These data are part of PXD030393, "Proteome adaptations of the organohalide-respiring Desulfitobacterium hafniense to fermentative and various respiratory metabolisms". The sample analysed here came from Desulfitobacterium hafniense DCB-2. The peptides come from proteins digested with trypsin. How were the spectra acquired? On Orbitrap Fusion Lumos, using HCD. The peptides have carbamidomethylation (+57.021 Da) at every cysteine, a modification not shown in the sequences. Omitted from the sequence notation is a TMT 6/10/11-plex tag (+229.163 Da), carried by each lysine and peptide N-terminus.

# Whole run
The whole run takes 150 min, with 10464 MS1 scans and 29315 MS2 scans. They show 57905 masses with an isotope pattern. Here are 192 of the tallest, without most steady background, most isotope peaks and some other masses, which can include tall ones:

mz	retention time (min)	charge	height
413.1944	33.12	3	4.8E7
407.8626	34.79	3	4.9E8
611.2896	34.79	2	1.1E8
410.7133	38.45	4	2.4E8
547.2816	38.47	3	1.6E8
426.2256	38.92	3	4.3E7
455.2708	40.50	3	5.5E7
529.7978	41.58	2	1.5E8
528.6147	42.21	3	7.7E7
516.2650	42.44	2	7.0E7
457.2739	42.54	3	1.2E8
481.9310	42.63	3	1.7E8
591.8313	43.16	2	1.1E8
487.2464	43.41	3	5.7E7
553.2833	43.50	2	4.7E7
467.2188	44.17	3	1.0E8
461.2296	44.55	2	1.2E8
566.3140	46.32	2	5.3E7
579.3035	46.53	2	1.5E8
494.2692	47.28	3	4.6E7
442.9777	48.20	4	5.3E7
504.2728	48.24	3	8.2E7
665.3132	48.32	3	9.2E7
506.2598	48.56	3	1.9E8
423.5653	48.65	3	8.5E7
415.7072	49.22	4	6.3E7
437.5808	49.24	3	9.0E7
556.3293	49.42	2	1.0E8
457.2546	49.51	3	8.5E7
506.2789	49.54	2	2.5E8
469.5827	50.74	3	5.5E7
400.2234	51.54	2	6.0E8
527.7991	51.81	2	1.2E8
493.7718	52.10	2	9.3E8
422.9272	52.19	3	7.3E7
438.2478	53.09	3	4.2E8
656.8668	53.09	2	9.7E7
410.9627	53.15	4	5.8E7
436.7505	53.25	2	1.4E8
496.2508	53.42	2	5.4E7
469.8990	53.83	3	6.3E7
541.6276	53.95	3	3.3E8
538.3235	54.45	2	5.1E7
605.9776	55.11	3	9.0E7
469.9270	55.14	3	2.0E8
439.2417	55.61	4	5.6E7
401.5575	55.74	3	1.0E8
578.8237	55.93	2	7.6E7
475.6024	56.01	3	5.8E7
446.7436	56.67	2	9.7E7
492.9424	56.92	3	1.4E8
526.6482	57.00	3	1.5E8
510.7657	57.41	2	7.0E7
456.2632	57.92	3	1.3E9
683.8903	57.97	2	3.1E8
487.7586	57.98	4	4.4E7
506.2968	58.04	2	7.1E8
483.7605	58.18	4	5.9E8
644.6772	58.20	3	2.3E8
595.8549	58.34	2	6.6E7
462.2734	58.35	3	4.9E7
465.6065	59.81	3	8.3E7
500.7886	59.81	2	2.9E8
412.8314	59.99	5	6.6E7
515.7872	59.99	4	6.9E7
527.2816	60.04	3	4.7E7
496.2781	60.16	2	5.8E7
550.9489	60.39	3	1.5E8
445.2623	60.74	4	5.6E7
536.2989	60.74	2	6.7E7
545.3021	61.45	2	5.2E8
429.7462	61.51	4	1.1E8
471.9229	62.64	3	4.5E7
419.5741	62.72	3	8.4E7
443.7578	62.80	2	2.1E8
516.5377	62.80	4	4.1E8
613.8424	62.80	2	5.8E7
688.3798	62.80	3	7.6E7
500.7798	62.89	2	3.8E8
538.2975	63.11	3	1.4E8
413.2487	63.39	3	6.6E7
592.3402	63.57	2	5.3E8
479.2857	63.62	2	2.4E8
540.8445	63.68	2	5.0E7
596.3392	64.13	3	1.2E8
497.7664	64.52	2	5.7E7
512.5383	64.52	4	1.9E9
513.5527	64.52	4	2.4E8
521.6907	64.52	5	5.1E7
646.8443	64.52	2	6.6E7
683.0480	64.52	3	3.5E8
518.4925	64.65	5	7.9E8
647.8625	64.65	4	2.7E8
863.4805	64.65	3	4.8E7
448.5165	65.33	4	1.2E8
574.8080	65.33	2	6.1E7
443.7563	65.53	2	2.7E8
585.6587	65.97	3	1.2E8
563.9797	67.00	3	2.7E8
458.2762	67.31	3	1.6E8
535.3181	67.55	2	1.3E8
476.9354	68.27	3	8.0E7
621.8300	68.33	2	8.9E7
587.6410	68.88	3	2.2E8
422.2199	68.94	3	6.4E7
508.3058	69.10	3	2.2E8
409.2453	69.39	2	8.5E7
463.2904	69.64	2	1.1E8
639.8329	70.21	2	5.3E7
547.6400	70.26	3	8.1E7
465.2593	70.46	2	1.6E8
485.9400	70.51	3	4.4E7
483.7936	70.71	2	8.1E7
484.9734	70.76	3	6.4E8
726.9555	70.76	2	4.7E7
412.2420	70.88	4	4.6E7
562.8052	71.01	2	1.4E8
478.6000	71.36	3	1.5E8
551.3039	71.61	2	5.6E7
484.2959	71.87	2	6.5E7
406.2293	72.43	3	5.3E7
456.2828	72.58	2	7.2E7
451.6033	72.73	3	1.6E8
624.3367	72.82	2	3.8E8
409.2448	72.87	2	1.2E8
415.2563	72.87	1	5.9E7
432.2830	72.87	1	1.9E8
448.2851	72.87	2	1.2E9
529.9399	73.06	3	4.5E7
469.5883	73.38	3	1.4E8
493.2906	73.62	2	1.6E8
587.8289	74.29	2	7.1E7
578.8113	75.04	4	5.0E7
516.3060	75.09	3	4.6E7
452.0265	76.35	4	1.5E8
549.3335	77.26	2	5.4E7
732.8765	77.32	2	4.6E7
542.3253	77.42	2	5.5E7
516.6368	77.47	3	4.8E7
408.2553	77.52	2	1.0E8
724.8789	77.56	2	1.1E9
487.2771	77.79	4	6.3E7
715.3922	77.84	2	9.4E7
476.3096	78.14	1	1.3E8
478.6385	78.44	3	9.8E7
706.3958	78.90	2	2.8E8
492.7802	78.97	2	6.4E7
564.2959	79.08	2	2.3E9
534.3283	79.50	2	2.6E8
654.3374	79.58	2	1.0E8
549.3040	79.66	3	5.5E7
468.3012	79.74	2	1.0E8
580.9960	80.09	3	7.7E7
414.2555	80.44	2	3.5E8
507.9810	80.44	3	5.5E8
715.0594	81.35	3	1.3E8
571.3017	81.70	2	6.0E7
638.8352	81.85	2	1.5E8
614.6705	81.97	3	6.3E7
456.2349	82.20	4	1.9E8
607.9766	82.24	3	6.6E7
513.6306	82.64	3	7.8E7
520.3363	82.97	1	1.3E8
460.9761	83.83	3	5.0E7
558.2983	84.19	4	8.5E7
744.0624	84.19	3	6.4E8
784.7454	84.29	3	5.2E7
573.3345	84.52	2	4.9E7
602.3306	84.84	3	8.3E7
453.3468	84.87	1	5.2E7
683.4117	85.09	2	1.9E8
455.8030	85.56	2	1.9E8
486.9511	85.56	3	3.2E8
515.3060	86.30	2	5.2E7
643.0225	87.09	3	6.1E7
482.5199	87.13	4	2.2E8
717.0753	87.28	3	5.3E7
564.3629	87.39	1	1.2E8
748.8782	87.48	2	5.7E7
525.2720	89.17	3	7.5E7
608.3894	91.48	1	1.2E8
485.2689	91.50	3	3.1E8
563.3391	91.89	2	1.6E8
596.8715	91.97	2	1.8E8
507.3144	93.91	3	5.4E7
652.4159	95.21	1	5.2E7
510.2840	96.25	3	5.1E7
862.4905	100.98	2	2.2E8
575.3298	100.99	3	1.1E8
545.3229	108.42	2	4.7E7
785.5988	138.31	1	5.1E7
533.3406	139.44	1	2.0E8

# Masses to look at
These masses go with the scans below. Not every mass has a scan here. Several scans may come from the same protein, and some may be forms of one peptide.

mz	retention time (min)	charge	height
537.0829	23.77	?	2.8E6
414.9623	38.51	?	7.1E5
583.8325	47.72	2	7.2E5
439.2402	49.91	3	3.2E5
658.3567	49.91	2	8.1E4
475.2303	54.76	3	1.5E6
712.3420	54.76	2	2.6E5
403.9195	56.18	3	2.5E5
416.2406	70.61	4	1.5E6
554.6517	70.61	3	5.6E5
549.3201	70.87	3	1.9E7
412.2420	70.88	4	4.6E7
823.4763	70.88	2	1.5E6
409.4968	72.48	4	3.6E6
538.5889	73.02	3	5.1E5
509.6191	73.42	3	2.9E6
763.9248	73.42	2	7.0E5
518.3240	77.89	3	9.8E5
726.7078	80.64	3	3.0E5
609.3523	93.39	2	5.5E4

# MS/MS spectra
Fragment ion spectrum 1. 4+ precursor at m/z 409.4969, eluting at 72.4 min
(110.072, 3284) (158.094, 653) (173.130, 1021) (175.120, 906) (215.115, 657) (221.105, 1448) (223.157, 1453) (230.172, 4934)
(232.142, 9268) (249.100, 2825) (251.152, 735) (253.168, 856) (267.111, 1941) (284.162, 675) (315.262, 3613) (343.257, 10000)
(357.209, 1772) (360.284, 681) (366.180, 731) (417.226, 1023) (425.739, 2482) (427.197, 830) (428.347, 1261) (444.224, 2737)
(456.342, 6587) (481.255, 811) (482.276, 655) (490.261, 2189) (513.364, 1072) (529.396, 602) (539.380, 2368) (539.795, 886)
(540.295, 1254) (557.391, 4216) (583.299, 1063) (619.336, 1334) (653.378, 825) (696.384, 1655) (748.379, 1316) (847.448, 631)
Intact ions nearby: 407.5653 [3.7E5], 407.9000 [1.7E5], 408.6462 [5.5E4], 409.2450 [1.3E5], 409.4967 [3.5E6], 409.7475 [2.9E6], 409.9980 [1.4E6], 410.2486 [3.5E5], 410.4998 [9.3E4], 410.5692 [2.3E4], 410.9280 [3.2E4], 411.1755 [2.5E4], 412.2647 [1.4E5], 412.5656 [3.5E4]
Possible peptides:
1. LITVEHIRPDGR, 0.99
Matched peaks: 343.257 [b1], 232.142 [y2], 456.342 [b2], 230.172 [intact tag], 557.391 [b3], 315.262 [a1], 110.072 [immonium H], 249.100 [int EH-H2O], 444.224 [y4], 425.739 [y7^2], 539.380 [b3-H2O], 490.261 [y8^2], 267.111 [int EH], 357.209 [y6^2], 696.384 [y6-NH3], 223.157 [int HI-CO], 428.347 [a2], 583.299 [y5-NH3], 417.226 [y7-NH3^2], 175.120 [y1], 539.795 [y9^2], 427.197 [y4-NH3], 481.255 [y8-H2O^2], 251.152 [int HI], 366.180 [int VEH], 284.162 [y7^3], 215.115 [y2-NH3], 482.276 [int IRPD], 158.094 [y1-NH3], 529.396 [a3]

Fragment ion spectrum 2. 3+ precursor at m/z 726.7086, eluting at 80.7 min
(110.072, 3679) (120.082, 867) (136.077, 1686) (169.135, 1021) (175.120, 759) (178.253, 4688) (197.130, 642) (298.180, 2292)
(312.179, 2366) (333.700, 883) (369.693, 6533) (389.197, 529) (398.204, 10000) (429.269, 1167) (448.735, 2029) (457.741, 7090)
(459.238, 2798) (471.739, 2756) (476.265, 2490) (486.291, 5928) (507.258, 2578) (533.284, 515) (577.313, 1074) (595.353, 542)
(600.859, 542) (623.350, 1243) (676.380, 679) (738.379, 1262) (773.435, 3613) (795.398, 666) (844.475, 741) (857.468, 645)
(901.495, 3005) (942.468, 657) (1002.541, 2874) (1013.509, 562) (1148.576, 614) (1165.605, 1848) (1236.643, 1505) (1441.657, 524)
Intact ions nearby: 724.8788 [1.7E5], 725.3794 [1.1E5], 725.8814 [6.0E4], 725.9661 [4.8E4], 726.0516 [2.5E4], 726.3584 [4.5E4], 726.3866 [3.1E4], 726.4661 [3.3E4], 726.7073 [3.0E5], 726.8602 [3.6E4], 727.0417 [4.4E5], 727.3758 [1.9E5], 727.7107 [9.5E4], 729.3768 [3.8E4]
Possible peptides:
1. AGAGHDGFAYTGAPVTPGFR, 0.99
Matched peaks: 398.204 [b7^2], 369.693 [b6^2], 486.291 [b4], 110.072 [immonium H], 773.435 [y7], 901.495 [y9], 1002.541 [y10], 459.238 [y4-NH3], 471.739 [b8^2], 507.258 [b9^2], 476.265 [y4], 312.179 [b5^2], 298.180 [int PVT], 1165.605 [y11], 136.077 [immonium Y], 1236.643 [y12], 738.379 [b6], 623.350 [b5], 429.269 [b3], 577.313 [y5], 169.135 [int PV-CO], 120.082 [immonium F], 175.120 [y1], 844.475 [y8], 676.380 [y6], 795.398 [b7], 942.468 [b8], 197.130 [int PV], 1148.576 [y11-NH3], 1013.509 [b9], 595.353 [a5], 389.197 [b7-H2O^2]

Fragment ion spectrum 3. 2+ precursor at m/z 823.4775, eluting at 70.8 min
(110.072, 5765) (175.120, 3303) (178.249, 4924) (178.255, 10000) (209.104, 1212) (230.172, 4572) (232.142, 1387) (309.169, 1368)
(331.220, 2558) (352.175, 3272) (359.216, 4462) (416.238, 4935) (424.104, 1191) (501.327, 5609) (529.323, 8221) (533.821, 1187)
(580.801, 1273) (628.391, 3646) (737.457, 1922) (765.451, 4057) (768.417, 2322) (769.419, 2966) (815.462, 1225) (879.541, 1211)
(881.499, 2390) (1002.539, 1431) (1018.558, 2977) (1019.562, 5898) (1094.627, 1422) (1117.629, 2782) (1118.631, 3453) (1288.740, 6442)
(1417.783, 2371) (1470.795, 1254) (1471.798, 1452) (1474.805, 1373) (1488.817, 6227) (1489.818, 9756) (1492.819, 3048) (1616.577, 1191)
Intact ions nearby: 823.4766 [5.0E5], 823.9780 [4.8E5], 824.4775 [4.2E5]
Possible peptides:
1. EGLVHISQLAHGR, 0.99
Matched peaks: 529.323 [b3], 110.072 [immonium H], 501.327 [a3], 416.238 [b2], 230.172 [intact tag], 359.216 [b1], 765.451 [b5], 628.391 [b4], 1118.631 [y10+i], 175.120 [y1], 352.175 [y3-NH3], 1018.558 [y9], 1117.629 [y10], 331.220 [a1], 881.499 [y8], 768.417 [y7], 737.457 [a5], 232.142 [y2], 209.104 [int AH]

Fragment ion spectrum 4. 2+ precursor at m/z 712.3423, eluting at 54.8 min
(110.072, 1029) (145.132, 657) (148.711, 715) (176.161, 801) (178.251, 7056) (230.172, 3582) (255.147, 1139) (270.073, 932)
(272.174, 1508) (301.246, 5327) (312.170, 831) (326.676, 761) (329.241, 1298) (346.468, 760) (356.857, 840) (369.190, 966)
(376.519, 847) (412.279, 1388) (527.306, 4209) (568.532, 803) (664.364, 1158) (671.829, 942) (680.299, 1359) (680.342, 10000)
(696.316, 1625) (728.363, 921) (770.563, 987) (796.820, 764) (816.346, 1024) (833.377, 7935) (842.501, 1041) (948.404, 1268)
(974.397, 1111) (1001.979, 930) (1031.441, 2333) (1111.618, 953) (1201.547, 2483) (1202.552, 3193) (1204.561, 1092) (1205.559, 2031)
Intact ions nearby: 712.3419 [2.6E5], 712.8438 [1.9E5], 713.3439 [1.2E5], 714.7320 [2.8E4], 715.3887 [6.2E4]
Possible peptides:
1. VM[Oxidation]DHFM[Dioxidation]NPR, 0.90
Matched peaks: 680.342 [precursor-CH4SO^2], 833.377 [y6], 301.246 [a1], 527.306 [b3-CH4SO], 230.172 [intact tag], 1031.441 [y8-CH4SO], 696.316 [y5], 272.174 [y2], 412.279 [b2-CH4SO], 329.241 [b1], 948.404 [y7], 664.364 [b4-CH4SO], 255.147 [y2-NH3], 110.072 [immonium H], 816.346 [y6-NH3], 369.190 [y3-NH3], 728.363 [b4]

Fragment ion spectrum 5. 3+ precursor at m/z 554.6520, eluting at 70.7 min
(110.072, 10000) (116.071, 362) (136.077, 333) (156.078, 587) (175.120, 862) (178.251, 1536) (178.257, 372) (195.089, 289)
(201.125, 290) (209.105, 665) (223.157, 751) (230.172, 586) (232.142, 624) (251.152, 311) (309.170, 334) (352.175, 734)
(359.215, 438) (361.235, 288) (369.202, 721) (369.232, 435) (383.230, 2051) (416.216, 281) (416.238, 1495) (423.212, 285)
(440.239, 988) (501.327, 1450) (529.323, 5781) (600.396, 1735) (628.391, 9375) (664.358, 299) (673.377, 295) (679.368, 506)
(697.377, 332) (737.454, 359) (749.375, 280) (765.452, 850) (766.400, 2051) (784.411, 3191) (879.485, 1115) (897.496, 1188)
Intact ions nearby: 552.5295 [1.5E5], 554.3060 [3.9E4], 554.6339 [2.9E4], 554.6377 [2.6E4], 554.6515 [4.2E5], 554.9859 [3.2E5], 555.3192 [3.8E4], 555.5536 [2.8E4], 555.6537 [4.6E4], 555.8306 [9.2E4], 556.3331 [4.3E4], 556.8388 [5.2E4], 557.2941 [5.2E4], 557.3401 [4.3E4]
Possible peptides: unidentified

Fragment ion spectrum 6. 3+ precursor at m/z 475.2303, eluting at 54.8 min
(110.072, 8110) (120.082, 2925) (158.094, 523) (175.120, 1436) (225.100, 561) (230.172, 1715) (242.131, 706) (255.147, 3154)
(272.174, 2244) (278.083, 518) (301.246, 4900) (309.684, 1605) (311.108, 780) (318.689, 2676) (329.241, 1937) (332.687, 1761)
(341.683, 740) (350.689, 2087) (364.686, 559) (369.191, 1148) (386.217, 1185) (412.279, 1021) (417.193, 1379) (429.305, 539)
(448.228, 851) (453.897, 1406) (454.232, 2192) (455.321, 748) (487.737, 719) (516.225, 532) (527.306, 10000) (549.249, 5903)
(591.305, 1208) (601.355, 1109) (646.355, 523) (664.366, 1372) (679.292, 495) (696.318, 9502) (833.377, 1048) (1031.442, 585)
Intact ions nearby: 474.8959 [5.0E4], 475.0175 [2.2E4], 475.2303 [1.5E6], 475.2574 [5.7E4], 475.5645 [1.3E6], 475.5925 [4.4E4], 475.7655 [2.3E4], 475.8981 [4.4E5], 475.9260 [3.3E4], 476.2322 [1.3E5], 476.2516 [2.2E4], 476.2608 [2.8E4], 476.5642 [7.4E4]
The same neutral mass as scan 4, at another charge and at about the same time. The peaks in common include that scan's b1, y2, y5 and y6.
Possible peptides:
1. VM[Oxidation]DHFM[Dioxidation]NPR, 0.90
Matched peaks: 527.306 [b3-CH4SO], 696.318 [y5], 110.072 [immonium H], 549.249 [y4], 301.246 [a1], 255.147 [y2-NH3], 120.082 [immonium F], 272.174 [y2], 454.232 [precursor-CH4SO^3+i], 329.241 [b1], 230.172 [intact tag], 175.120 [y1], 453.897 [precursor-CH4SO^3], 417.193 [y6^2], 664.366 [b4-CH4SO], 591.305 [b3], 386.217 [y3], 369.191 [y3-NH3], 833.377 [y6], 412.279 [b2-CH4SO], 311.108 [int FM[Dioxidation]], 1031.442 [y8-CH4SO], 364.686 [b4^2], 158.094 [y1-NH3], 278.083 [int M[Dioxidation]N], 679.292 [y5-NH3]

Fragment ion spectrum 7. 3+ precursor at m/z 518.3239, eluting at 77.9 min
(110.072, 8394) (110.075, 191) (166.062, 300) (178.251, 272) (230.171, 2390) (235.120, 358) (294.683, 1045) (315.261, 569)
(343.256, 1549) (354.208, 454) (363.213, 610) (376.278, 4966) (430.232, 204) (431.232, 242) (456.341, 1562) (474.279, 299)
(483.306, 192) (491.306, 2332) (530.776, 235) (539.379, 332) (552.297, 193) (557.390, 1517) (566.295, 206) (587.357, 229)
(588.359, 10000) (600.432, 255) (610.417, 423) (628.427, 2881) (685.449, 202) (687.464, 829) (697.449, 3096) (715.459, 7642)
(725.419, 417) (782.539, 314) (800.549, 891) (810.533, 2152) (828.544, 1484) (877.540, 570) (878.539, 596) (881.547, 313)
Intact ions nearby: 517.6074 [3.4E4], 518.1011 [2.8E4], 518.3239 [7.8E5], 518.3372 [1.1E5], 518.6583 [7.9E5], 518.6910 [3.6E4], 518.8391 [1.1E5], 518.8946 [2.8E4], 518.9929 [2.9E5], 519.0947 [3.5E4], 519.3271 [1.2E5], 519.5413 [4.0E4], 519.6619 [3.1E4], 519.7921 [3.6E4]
Possible peptides:
1. IITASIHPDK, 0.99
Matched peaks: 588.359 [y3], 110.072 [immonium H], 715.459 [b5], 376.278 [y1], 697.449 [b5-H2O], 628.427 [b4], 230.171 [intact tag], 491.306 [y2], 810.533 [b6-H2O], 456.341 [b2], 343.256 [b1], 557.390 [b3], 828.544 [b6], 294.683 [y3^2], 800.549 [a6], 687.464 [a5], 363.213 [y4^2], 315.261 [a1], 354.208 [y4-H2O^2], 610.417 [b4-H2O], 725.419 [y4], 235.120 [int HP], 539.379 [b3-H2O], 474.279 [y2-NH3], 600.432 [a4], 483.306 [b7^2]

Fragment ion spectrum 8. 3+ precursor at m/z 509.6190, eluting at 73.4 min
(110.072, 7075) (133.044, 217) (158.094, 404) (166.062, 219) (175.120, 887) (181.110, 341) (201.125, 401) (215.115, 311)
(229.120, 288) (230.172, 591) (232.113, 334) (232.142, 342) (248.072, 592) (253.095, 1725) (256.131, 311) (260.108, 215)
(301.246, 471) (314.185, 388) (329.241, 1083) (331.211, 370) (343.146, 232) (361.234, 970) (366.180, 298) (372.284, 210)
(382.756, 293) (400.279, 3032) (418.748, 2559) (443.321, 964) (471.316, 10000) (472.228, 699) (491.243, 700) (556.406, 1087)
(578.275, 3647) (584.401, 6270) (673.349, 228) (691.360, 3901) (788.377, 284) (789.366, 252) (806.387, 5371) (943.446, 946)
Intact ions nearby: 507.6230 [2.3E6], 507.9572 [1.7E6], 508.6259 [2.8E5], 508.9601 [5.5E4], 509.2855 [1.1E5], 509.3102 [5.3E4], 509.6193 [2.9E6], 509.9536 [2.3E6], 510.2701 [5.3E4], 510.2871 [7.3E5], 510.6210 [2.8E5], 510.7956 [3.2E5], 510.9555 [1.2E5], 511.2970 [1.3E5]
Possible peptides:
1. VAAIHDISCVGR, 0.99
Matched peaks: 471.316 [b3], 110.072 [immonium H], 584.401 [b4], 806.387 [y7], 691.360 [y6], 578.275 [y5], 400.279 [b2], 418.748 [b6^2], 253.095 [int HD], 556.406 [a4], 329.241 [b1], 361.234 [b5^2], 443.321 [a3], 943.446 [y8], 175.120 [y1], 491.243 [y4], 472.228 [y8^2], 248.072 [int SC], 230.172 [intact tag], 301.246 [a1], 158.094 [y1-NH3], 201.125 [int IS], 314.185 [y3-NH3], 331.211 [y3], 232.142 [y2], 232.113 [int CV-CO], 215.115 [y2-NH3], 366.180 [int IHD], 229.120 [int DI], 788.377 [y7-H2O], 789.366 [y7-NH3], 673.349 [y6-H2O], 133.044 [immonium C(cam)], 260.108 [int CV], 372.284 [a2]

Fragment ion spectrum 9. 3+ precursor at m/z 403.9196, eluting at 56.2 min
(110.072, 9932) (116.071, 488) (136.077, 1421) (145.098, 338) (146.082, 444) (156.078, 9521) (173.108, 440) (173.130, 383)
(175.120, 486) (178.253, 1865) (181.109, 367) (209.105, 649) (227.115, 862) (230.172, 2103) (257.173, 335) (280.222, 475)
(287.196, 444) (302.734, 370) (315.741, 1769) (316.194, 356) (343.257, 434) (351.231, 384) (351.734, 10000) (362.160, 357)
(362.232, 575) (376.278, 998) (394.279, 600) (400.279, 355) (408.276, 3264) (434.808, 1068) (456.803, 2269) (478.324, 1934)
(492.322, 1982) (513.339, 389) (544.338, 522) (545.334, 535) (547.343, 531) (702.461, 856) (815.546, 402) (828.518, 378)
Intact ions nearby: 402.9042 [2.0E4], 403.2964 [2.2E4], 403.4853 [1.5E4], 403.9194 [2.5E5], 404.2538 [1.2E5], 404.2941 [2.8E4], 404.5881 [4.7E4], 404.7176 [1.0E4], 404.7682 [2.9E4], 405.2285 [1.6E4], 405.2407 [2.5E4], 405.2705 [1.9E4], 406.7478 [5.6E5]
Possible peptides:
1. KDLPAAH, 0.95
Matched peaks: 351.734 [b2^2], 110.072 [immonium H], 156.078 [y1], 408.276 [b3^2], 456.803 [b4^2], 230.172 [intact tag], 492.322 [b5^2], 227.115 [y2], 702.461 [b2], 209.105 [y2-H2O], 815.546 [b3]

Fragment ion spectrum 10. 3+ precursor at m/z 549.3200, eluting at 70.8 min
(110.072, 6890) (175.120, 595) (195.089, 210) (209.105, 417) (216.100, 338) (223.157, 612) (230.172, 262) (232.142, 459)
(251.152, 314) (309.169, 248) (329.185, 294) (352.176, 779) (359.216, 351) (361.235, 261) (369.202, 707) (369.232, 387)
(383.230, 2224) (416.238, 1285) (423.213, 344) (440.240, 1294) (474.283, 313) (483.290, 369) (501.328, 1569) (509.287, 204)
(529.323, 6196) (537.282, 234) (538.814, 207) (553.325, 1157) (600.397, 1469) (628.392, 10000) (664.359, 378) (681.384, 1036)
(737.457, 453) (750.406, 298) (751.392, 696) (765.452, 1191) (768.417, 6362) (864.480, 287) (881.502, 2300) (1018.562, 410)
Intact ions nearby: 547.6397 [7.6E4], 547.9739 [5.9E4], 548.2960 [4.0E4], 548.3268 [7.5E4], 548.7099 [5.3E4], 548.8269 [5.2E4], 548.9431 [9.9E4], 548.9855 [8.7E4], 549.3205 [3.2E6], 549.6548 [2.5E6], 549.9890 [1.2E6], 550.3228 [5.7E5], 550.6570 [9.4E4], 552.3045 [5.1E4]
Same neutral mass as scan 3, in a different charge state and at about the same time. Shared peaks include scan 3's b3, b4, b5, y1, y2, y7, y8 and y9.
Possible peptides:
1. EGLVHISQLAHGR, 0.99
Matched peaks: 628.392 [b4], 110.072 [immonium H], 768.417 [y7], 529.323 [b3], 881.502 [y8], 383.230 [b5^2], 501.328 [a3], 600.397 [a4], 440.240 [y4], 416.238 [b2], 765.452 [b5], 553.325 [y5], 681.384 [y6], 352.176 [y3-NH3], 369.202 [y3], 751.392 [y7-NH3], 223.157 [int HI-CO], 175.120 [y1], 232.142 [y2], 737.457 [a5], 209.105 [int AH], 1018.562 [y9], 664.359 [y6-NH3], 483.290 [b7^2], 359.216 [b1], 423.213 [y4-NH3], 216.100 [int SQ], 251.152 [int HI], 474.283 [b7-H2O^2], 750.406 [y7-H2O], 329.185 [int ISQ], 864.480 [y8-NH3], 230.172 [intact tag], 195.089 [int HG]

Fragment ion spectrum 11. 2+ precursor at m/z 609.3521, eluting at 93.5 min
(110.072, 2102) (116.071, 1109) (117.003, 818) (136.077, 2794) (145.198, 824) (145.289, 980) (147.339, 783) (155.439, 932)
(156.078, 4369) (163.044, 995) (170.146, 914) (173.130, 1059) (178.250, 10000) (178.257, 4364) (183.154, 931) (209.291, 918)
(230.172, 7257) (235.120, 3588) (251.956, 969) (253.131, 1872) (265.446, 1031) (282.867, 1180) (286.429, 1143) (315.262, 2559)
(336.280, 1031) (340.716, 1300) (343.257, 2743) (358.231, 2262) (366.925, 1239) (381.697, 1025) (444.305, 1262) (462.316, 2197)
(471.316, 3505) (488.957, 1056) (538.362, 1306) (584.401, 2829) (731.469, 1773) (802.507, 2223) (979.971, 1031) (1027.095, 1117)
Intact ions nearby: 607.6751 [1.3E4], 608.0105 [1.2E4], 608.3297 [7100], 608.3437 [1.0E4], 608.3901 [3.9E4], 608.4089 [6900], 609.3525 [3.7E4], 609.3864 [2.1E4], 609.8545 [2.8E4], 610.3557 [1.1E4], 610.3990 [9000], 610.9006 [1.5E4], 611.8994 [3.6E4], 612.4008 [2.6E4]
Possible peptides:
1. QIIFAYPH, 0.99
Matched peaks: 230.172 [intact tag], 156.078 [y1], 235.120 [y2-H2O], 471.316 [b2], 584.401 [b3], 136.077 [immonium Y], 358.231 [b1], 802.507 [b5], 110.072 [immonium H], 253.131 [y2], 731.469 [b4]

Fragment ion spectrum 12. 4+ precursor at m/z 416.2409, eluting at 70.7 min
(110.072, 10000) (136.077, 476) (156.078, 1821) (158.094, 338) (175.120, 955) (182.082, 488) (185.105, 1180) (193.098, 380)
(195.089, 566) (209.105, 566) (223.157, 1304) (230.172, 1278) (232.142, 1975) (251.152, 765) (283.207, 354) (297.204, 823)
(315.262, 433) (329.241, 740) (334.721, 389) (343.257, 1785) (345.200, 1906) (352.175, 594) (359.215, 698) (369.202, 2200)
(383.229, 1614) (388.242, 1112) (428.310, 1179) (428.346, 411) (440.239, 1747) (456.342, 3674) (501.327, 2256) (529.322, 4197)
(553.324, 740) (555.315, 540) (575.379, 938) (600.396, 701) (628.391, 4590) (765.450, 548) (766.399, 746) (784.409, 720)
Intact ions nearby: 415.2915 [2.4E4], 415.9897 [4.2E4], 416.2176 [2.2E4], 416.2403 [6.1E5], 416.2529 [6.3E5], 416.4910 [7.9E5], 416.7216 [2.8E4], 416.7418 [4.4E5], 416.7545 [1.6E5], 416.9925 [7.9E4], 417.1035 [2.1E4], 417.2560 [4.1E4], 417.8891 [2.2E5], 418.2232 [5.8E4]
Possible peptides: no peptide assigned

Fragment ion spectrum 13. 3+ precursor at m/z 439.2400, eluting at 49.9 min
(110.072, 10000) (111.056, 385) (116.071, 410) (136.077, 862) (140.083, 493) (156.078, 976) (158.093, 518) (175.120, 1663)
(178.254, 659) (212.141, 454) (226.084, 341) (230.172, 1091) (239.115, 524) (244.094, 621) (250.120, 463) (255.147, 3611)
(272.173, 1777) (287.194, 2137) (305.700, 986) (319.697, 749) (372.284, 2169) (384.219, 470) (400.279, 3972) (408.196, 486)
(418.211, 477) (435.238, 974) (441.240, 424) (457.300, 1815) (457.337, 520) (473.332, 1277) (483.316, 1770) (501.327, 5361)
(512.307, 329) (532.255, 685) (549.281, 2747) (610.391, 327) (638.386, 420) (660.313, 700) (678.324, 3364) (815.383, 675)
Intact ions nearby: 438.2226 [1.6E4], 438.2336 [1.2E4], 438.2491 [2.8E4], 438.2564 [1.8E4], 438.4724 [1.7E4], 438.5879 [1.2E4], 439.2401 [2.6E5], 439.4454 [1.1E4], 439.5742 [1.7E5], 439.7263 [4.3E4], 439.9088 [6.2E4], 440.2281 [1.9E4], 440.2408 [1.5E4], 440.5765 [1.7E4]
Possible peptides:
1. GITHENYPR, 0.99
Matched peaks: 110.072 [immonium H], 501.327 [b3], 400.279 [b2], 255.147 [y2-NH3], 678.324 [y5], 549.281 [y4], 372.284 [a2], 287.194 [b1], 272.173 [y2], 483.316 [b3-H2O], 175.120 [y1], 473.332 [a3], 230.172 [intact tag], 435.238 [y3], 136.077 [immonium Y], 319.697 [b4^2], 660.313 [y5-H2O], 532.255 [y4-NH3], 815.383 [y6], 244.094 [int EN], 239.115 [int TH], 158.093 [y1-NH3], 408.196 [y6^2], 418.211 [y3-NH3], 384.219 [b5^2], 441.240 [b6^2], 638.386 [b4], 226.084 [int EN-H2O], 610.391 [a4]

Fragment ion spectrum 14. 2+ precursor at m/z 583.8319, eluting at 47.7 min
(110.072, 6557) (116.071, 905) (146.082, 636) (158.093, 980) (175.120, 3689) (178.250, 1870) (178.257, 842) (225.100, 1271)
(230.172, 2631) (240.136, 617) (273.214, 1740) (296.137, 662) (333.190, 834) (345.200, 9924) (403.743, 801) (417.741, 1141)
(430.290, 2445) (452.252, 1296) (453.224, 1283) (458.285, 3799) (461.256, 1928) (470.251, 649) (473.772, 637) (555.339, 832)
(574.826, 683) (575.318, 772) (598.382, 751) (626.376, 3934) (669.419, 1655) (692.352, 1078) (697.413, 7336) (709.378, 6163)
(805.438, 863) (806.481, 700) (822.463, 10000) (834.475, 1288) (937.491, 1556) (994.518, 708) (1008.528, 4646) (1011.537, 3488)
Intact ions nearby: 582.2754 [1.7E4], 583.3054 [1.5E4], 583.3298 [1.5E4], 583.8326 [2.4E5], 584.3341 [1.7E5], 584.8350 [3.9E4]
Possible peptides:
1. DLPAAHSAR, 0.99
Matched peaks: 822.463 [y8], 345.200 [b1], 697.413 [b5], 110.072 [immonium H], 709.378 [y7], 626.376 [b4], 458.285 [b2], 175.120 [y1], 230.172 [intact tag], 430.290 [a2], 461.256 [b7^2], 669.419 [a5], 452.252 [b7-H2O^2], 834.475 [b6], 453.224 [y4-NH3], 225.100 [int HS], 417.741 [b6^2], 692.352 [y7-NH3], 158.093 [y1-NH3], 805.438 [y8-NH3], 333.190 [y3], 555.339 [b3], 575.318 [precursor-NH3^2], 598.382 [a4], 806.481 [a6], 574.826 [precursor-H2O^2], 296.137 [int AHS], 470.251 [y4], 240.136 [int PAA]

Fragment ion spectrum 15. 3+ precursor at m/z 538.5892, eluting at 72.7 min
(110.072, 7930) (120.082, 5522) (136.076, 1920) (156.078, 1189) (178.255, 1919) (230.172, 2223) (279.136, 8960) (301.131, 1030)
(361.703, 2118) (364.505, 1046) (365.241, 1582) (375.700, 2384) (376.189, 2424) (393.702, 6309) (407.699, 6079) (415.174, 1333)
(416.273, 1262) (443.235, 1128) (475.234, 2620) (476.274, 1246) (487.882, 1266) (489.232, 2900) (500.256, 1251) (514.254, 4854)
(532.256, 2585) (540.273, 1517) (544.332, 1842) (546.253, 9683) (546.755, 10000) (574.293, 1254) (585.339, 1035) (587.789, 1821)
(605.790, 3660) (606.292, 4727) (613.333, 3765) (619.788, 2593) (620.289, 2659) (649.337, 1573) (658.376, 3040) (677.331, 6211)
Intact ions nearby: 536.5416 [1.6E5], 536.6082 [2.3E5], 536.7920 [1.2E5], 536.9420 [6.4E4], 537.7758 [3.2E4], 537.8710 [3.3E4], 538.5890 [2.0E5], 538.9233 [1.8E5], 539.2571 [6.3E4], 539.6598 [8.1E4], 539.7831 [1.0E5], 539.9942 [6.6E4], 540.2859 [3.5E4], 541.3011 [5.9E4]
Possible peptides:
1. YM[Oxidation]HHYNFPPY, 0.99
Matched peaks: 546.755 [b6^2+i], 546.253 [b6^2], 279.136 [y2], 110.072 [immonium H], 677.331 [b3], 407.699 [b4^2], 120.082 [immonium F], 613.333 [b3-CH4SO], 489.232 [b5^2], 620.289 [b7^2+i], 619.788 [b7^2], 376.189 [y3], 230.172 [intact tag], 136.076 [immonium Y], 365.241 [a1], 649.337 [a3], 540.273 [b2], 415.174 [int HYN], 476.274 [b2-CH4SO], 301.131 [int HY]

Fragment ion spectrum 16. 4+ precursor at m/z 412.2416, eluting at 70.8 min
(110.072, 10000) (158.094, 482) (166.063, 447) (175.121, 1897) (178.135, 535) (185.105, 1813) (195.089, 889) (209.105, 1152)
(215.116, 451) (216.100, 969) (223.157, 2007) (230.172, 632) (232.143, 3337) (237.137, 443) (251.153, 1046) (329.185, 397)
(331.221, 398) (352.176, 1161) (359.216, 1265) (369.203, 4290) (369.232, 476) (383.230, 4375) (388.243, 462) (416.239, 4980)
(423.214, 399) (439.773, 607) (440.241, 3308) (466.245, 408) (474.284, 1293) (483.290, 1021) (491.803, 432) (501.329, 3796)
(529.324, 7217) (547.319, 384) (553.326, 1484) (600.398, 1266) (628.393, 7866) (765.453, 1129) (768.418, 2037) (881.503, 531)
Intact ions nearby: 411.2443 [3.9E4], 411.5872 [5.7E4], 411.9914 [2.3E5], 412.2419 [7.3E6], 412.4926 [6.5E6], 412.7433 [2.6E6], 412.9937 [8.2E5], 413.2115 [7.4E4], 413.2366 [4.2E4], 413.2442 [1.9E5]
The same neutral mass as scan 10, in a different charge state and at about the same time. The peaks in common include scan 10's b7^2, y1, y2, y3, y4, y5, y7 and y8.
Possible peptides:
1. EGLVHISQLAHGR, 0.99
Matched peaks: 110.072 [immonium H], 628.393 [b4], 529.324 [b3], 416.239 [b2], 383.230 [b5^2], 369.203 [y3], 501.329 [a3], 232.143 [y2], 440.241 [y4], 768.418 [y7], 223.157 [int HI-CO], 175.121 [y1], 185.105 [y3^2], 553.326 [y5], 474.284 [b7-H2O^2], 600.398 [a4], 359.216 [b1], 352.176 [y3-NH3], 209.105 [int AH], 765.453 [b5], 251.153 [int HI], 483.290 [b7^2], 216.100 [int SQ], 195.089 [int HG], 230.172 [intact tag], 439.773 [b6^2], 881.503 [y8], 158.094 [y1-NH3], 388.243 [a2], 215.116 [y2-NH3], 237.137 [int VH], 466.245 [int HISQ], 423.214 [y4-NH3], 331.221 [a1], 329.185 [int ISQ], 547.319 [b8^2]

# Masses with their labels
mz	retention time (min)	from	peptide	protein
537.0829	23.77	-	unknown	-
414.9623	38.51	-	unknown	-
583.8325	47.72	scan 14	DLPAAHSAR	ABC-type phosphate transport system periplasmic component-like protein (B8FZA7)
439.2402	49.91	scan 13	GITHENYPR	ABC-type phosphate transport system periplasmic component-like protein (B8FZA7)
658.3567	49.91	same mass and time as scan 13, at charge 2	GITHENYPR	ABC-type phosphate transport system periplasmic component-like protein (B8FZA7)
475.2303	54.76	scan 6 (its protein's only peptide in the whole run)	VM[Oxidation]DHFM[Dioxidation]NPR	FeS cluster assembly scaffold protein NifU (B8FQR0) (rests on one peptide)
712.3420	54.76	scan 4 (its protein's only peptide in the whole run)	VM[Oxidation]DHFM[Dioxidation]NPR	FeS cluster assembly scaffold protein NifU (B8FQR0) (rests on one peptide)
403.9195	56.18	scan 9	KDLPAAH	ABC-type phosphate transport system periplasmic component-like protein (B8FZA7)
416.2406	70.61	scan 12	unknown	-
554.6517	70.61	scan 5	unknown	-
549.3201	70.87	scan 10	EGLVHISQLAHGR	pnp
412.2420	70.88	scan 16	EGLVHISQLAHGR	pnp
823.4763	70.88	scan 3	EGLVHISQLAHGR	pnp
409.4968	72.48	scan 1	LITVEHIRPDGR	pnp
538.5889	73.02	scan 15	YM[Oxidation]HHYNFPPY	pnp
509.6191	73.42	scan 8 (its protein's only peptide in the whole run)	VAAIHDISCVGR	pyridoxal kinase (B8FW67) (rests on one peptide)
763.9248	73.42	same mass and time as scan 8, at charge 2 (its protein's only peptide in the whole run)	VAAIHDISCVGR	pyridoxal kinase (B8FW67) (rests on one peptide)
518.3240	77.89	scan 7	IITASIHPDK	pnp
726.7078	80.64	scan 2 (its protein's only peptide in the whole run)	AGAGHDGFAYTGAPVTPGFR	methylaspartate ammonia-lyase (B8FVK3) (rests on one peptide)
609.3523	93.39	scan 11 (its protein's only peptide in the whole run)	QIIFAYPH	Amino acid permease (B8FXM7) (rests on one peptide)

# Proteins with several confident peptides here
- Scans 1, 3, 7, 10, 15 and 16: 4 peptides of Polyribonucleotide nucleotidyltransferase (pnp, B8FR00). These scans cover residues 313-324, 381-390, 560-569 and 657-669 of its 723 residues.
- Scans 9, 13 and 14: 3 peptides of ABC-type phosphate transport system periplasmic component-like protein (Dhaf_0121, B8FZA7). These scans cover residues 53-61 and 296-305 of its 336 residues.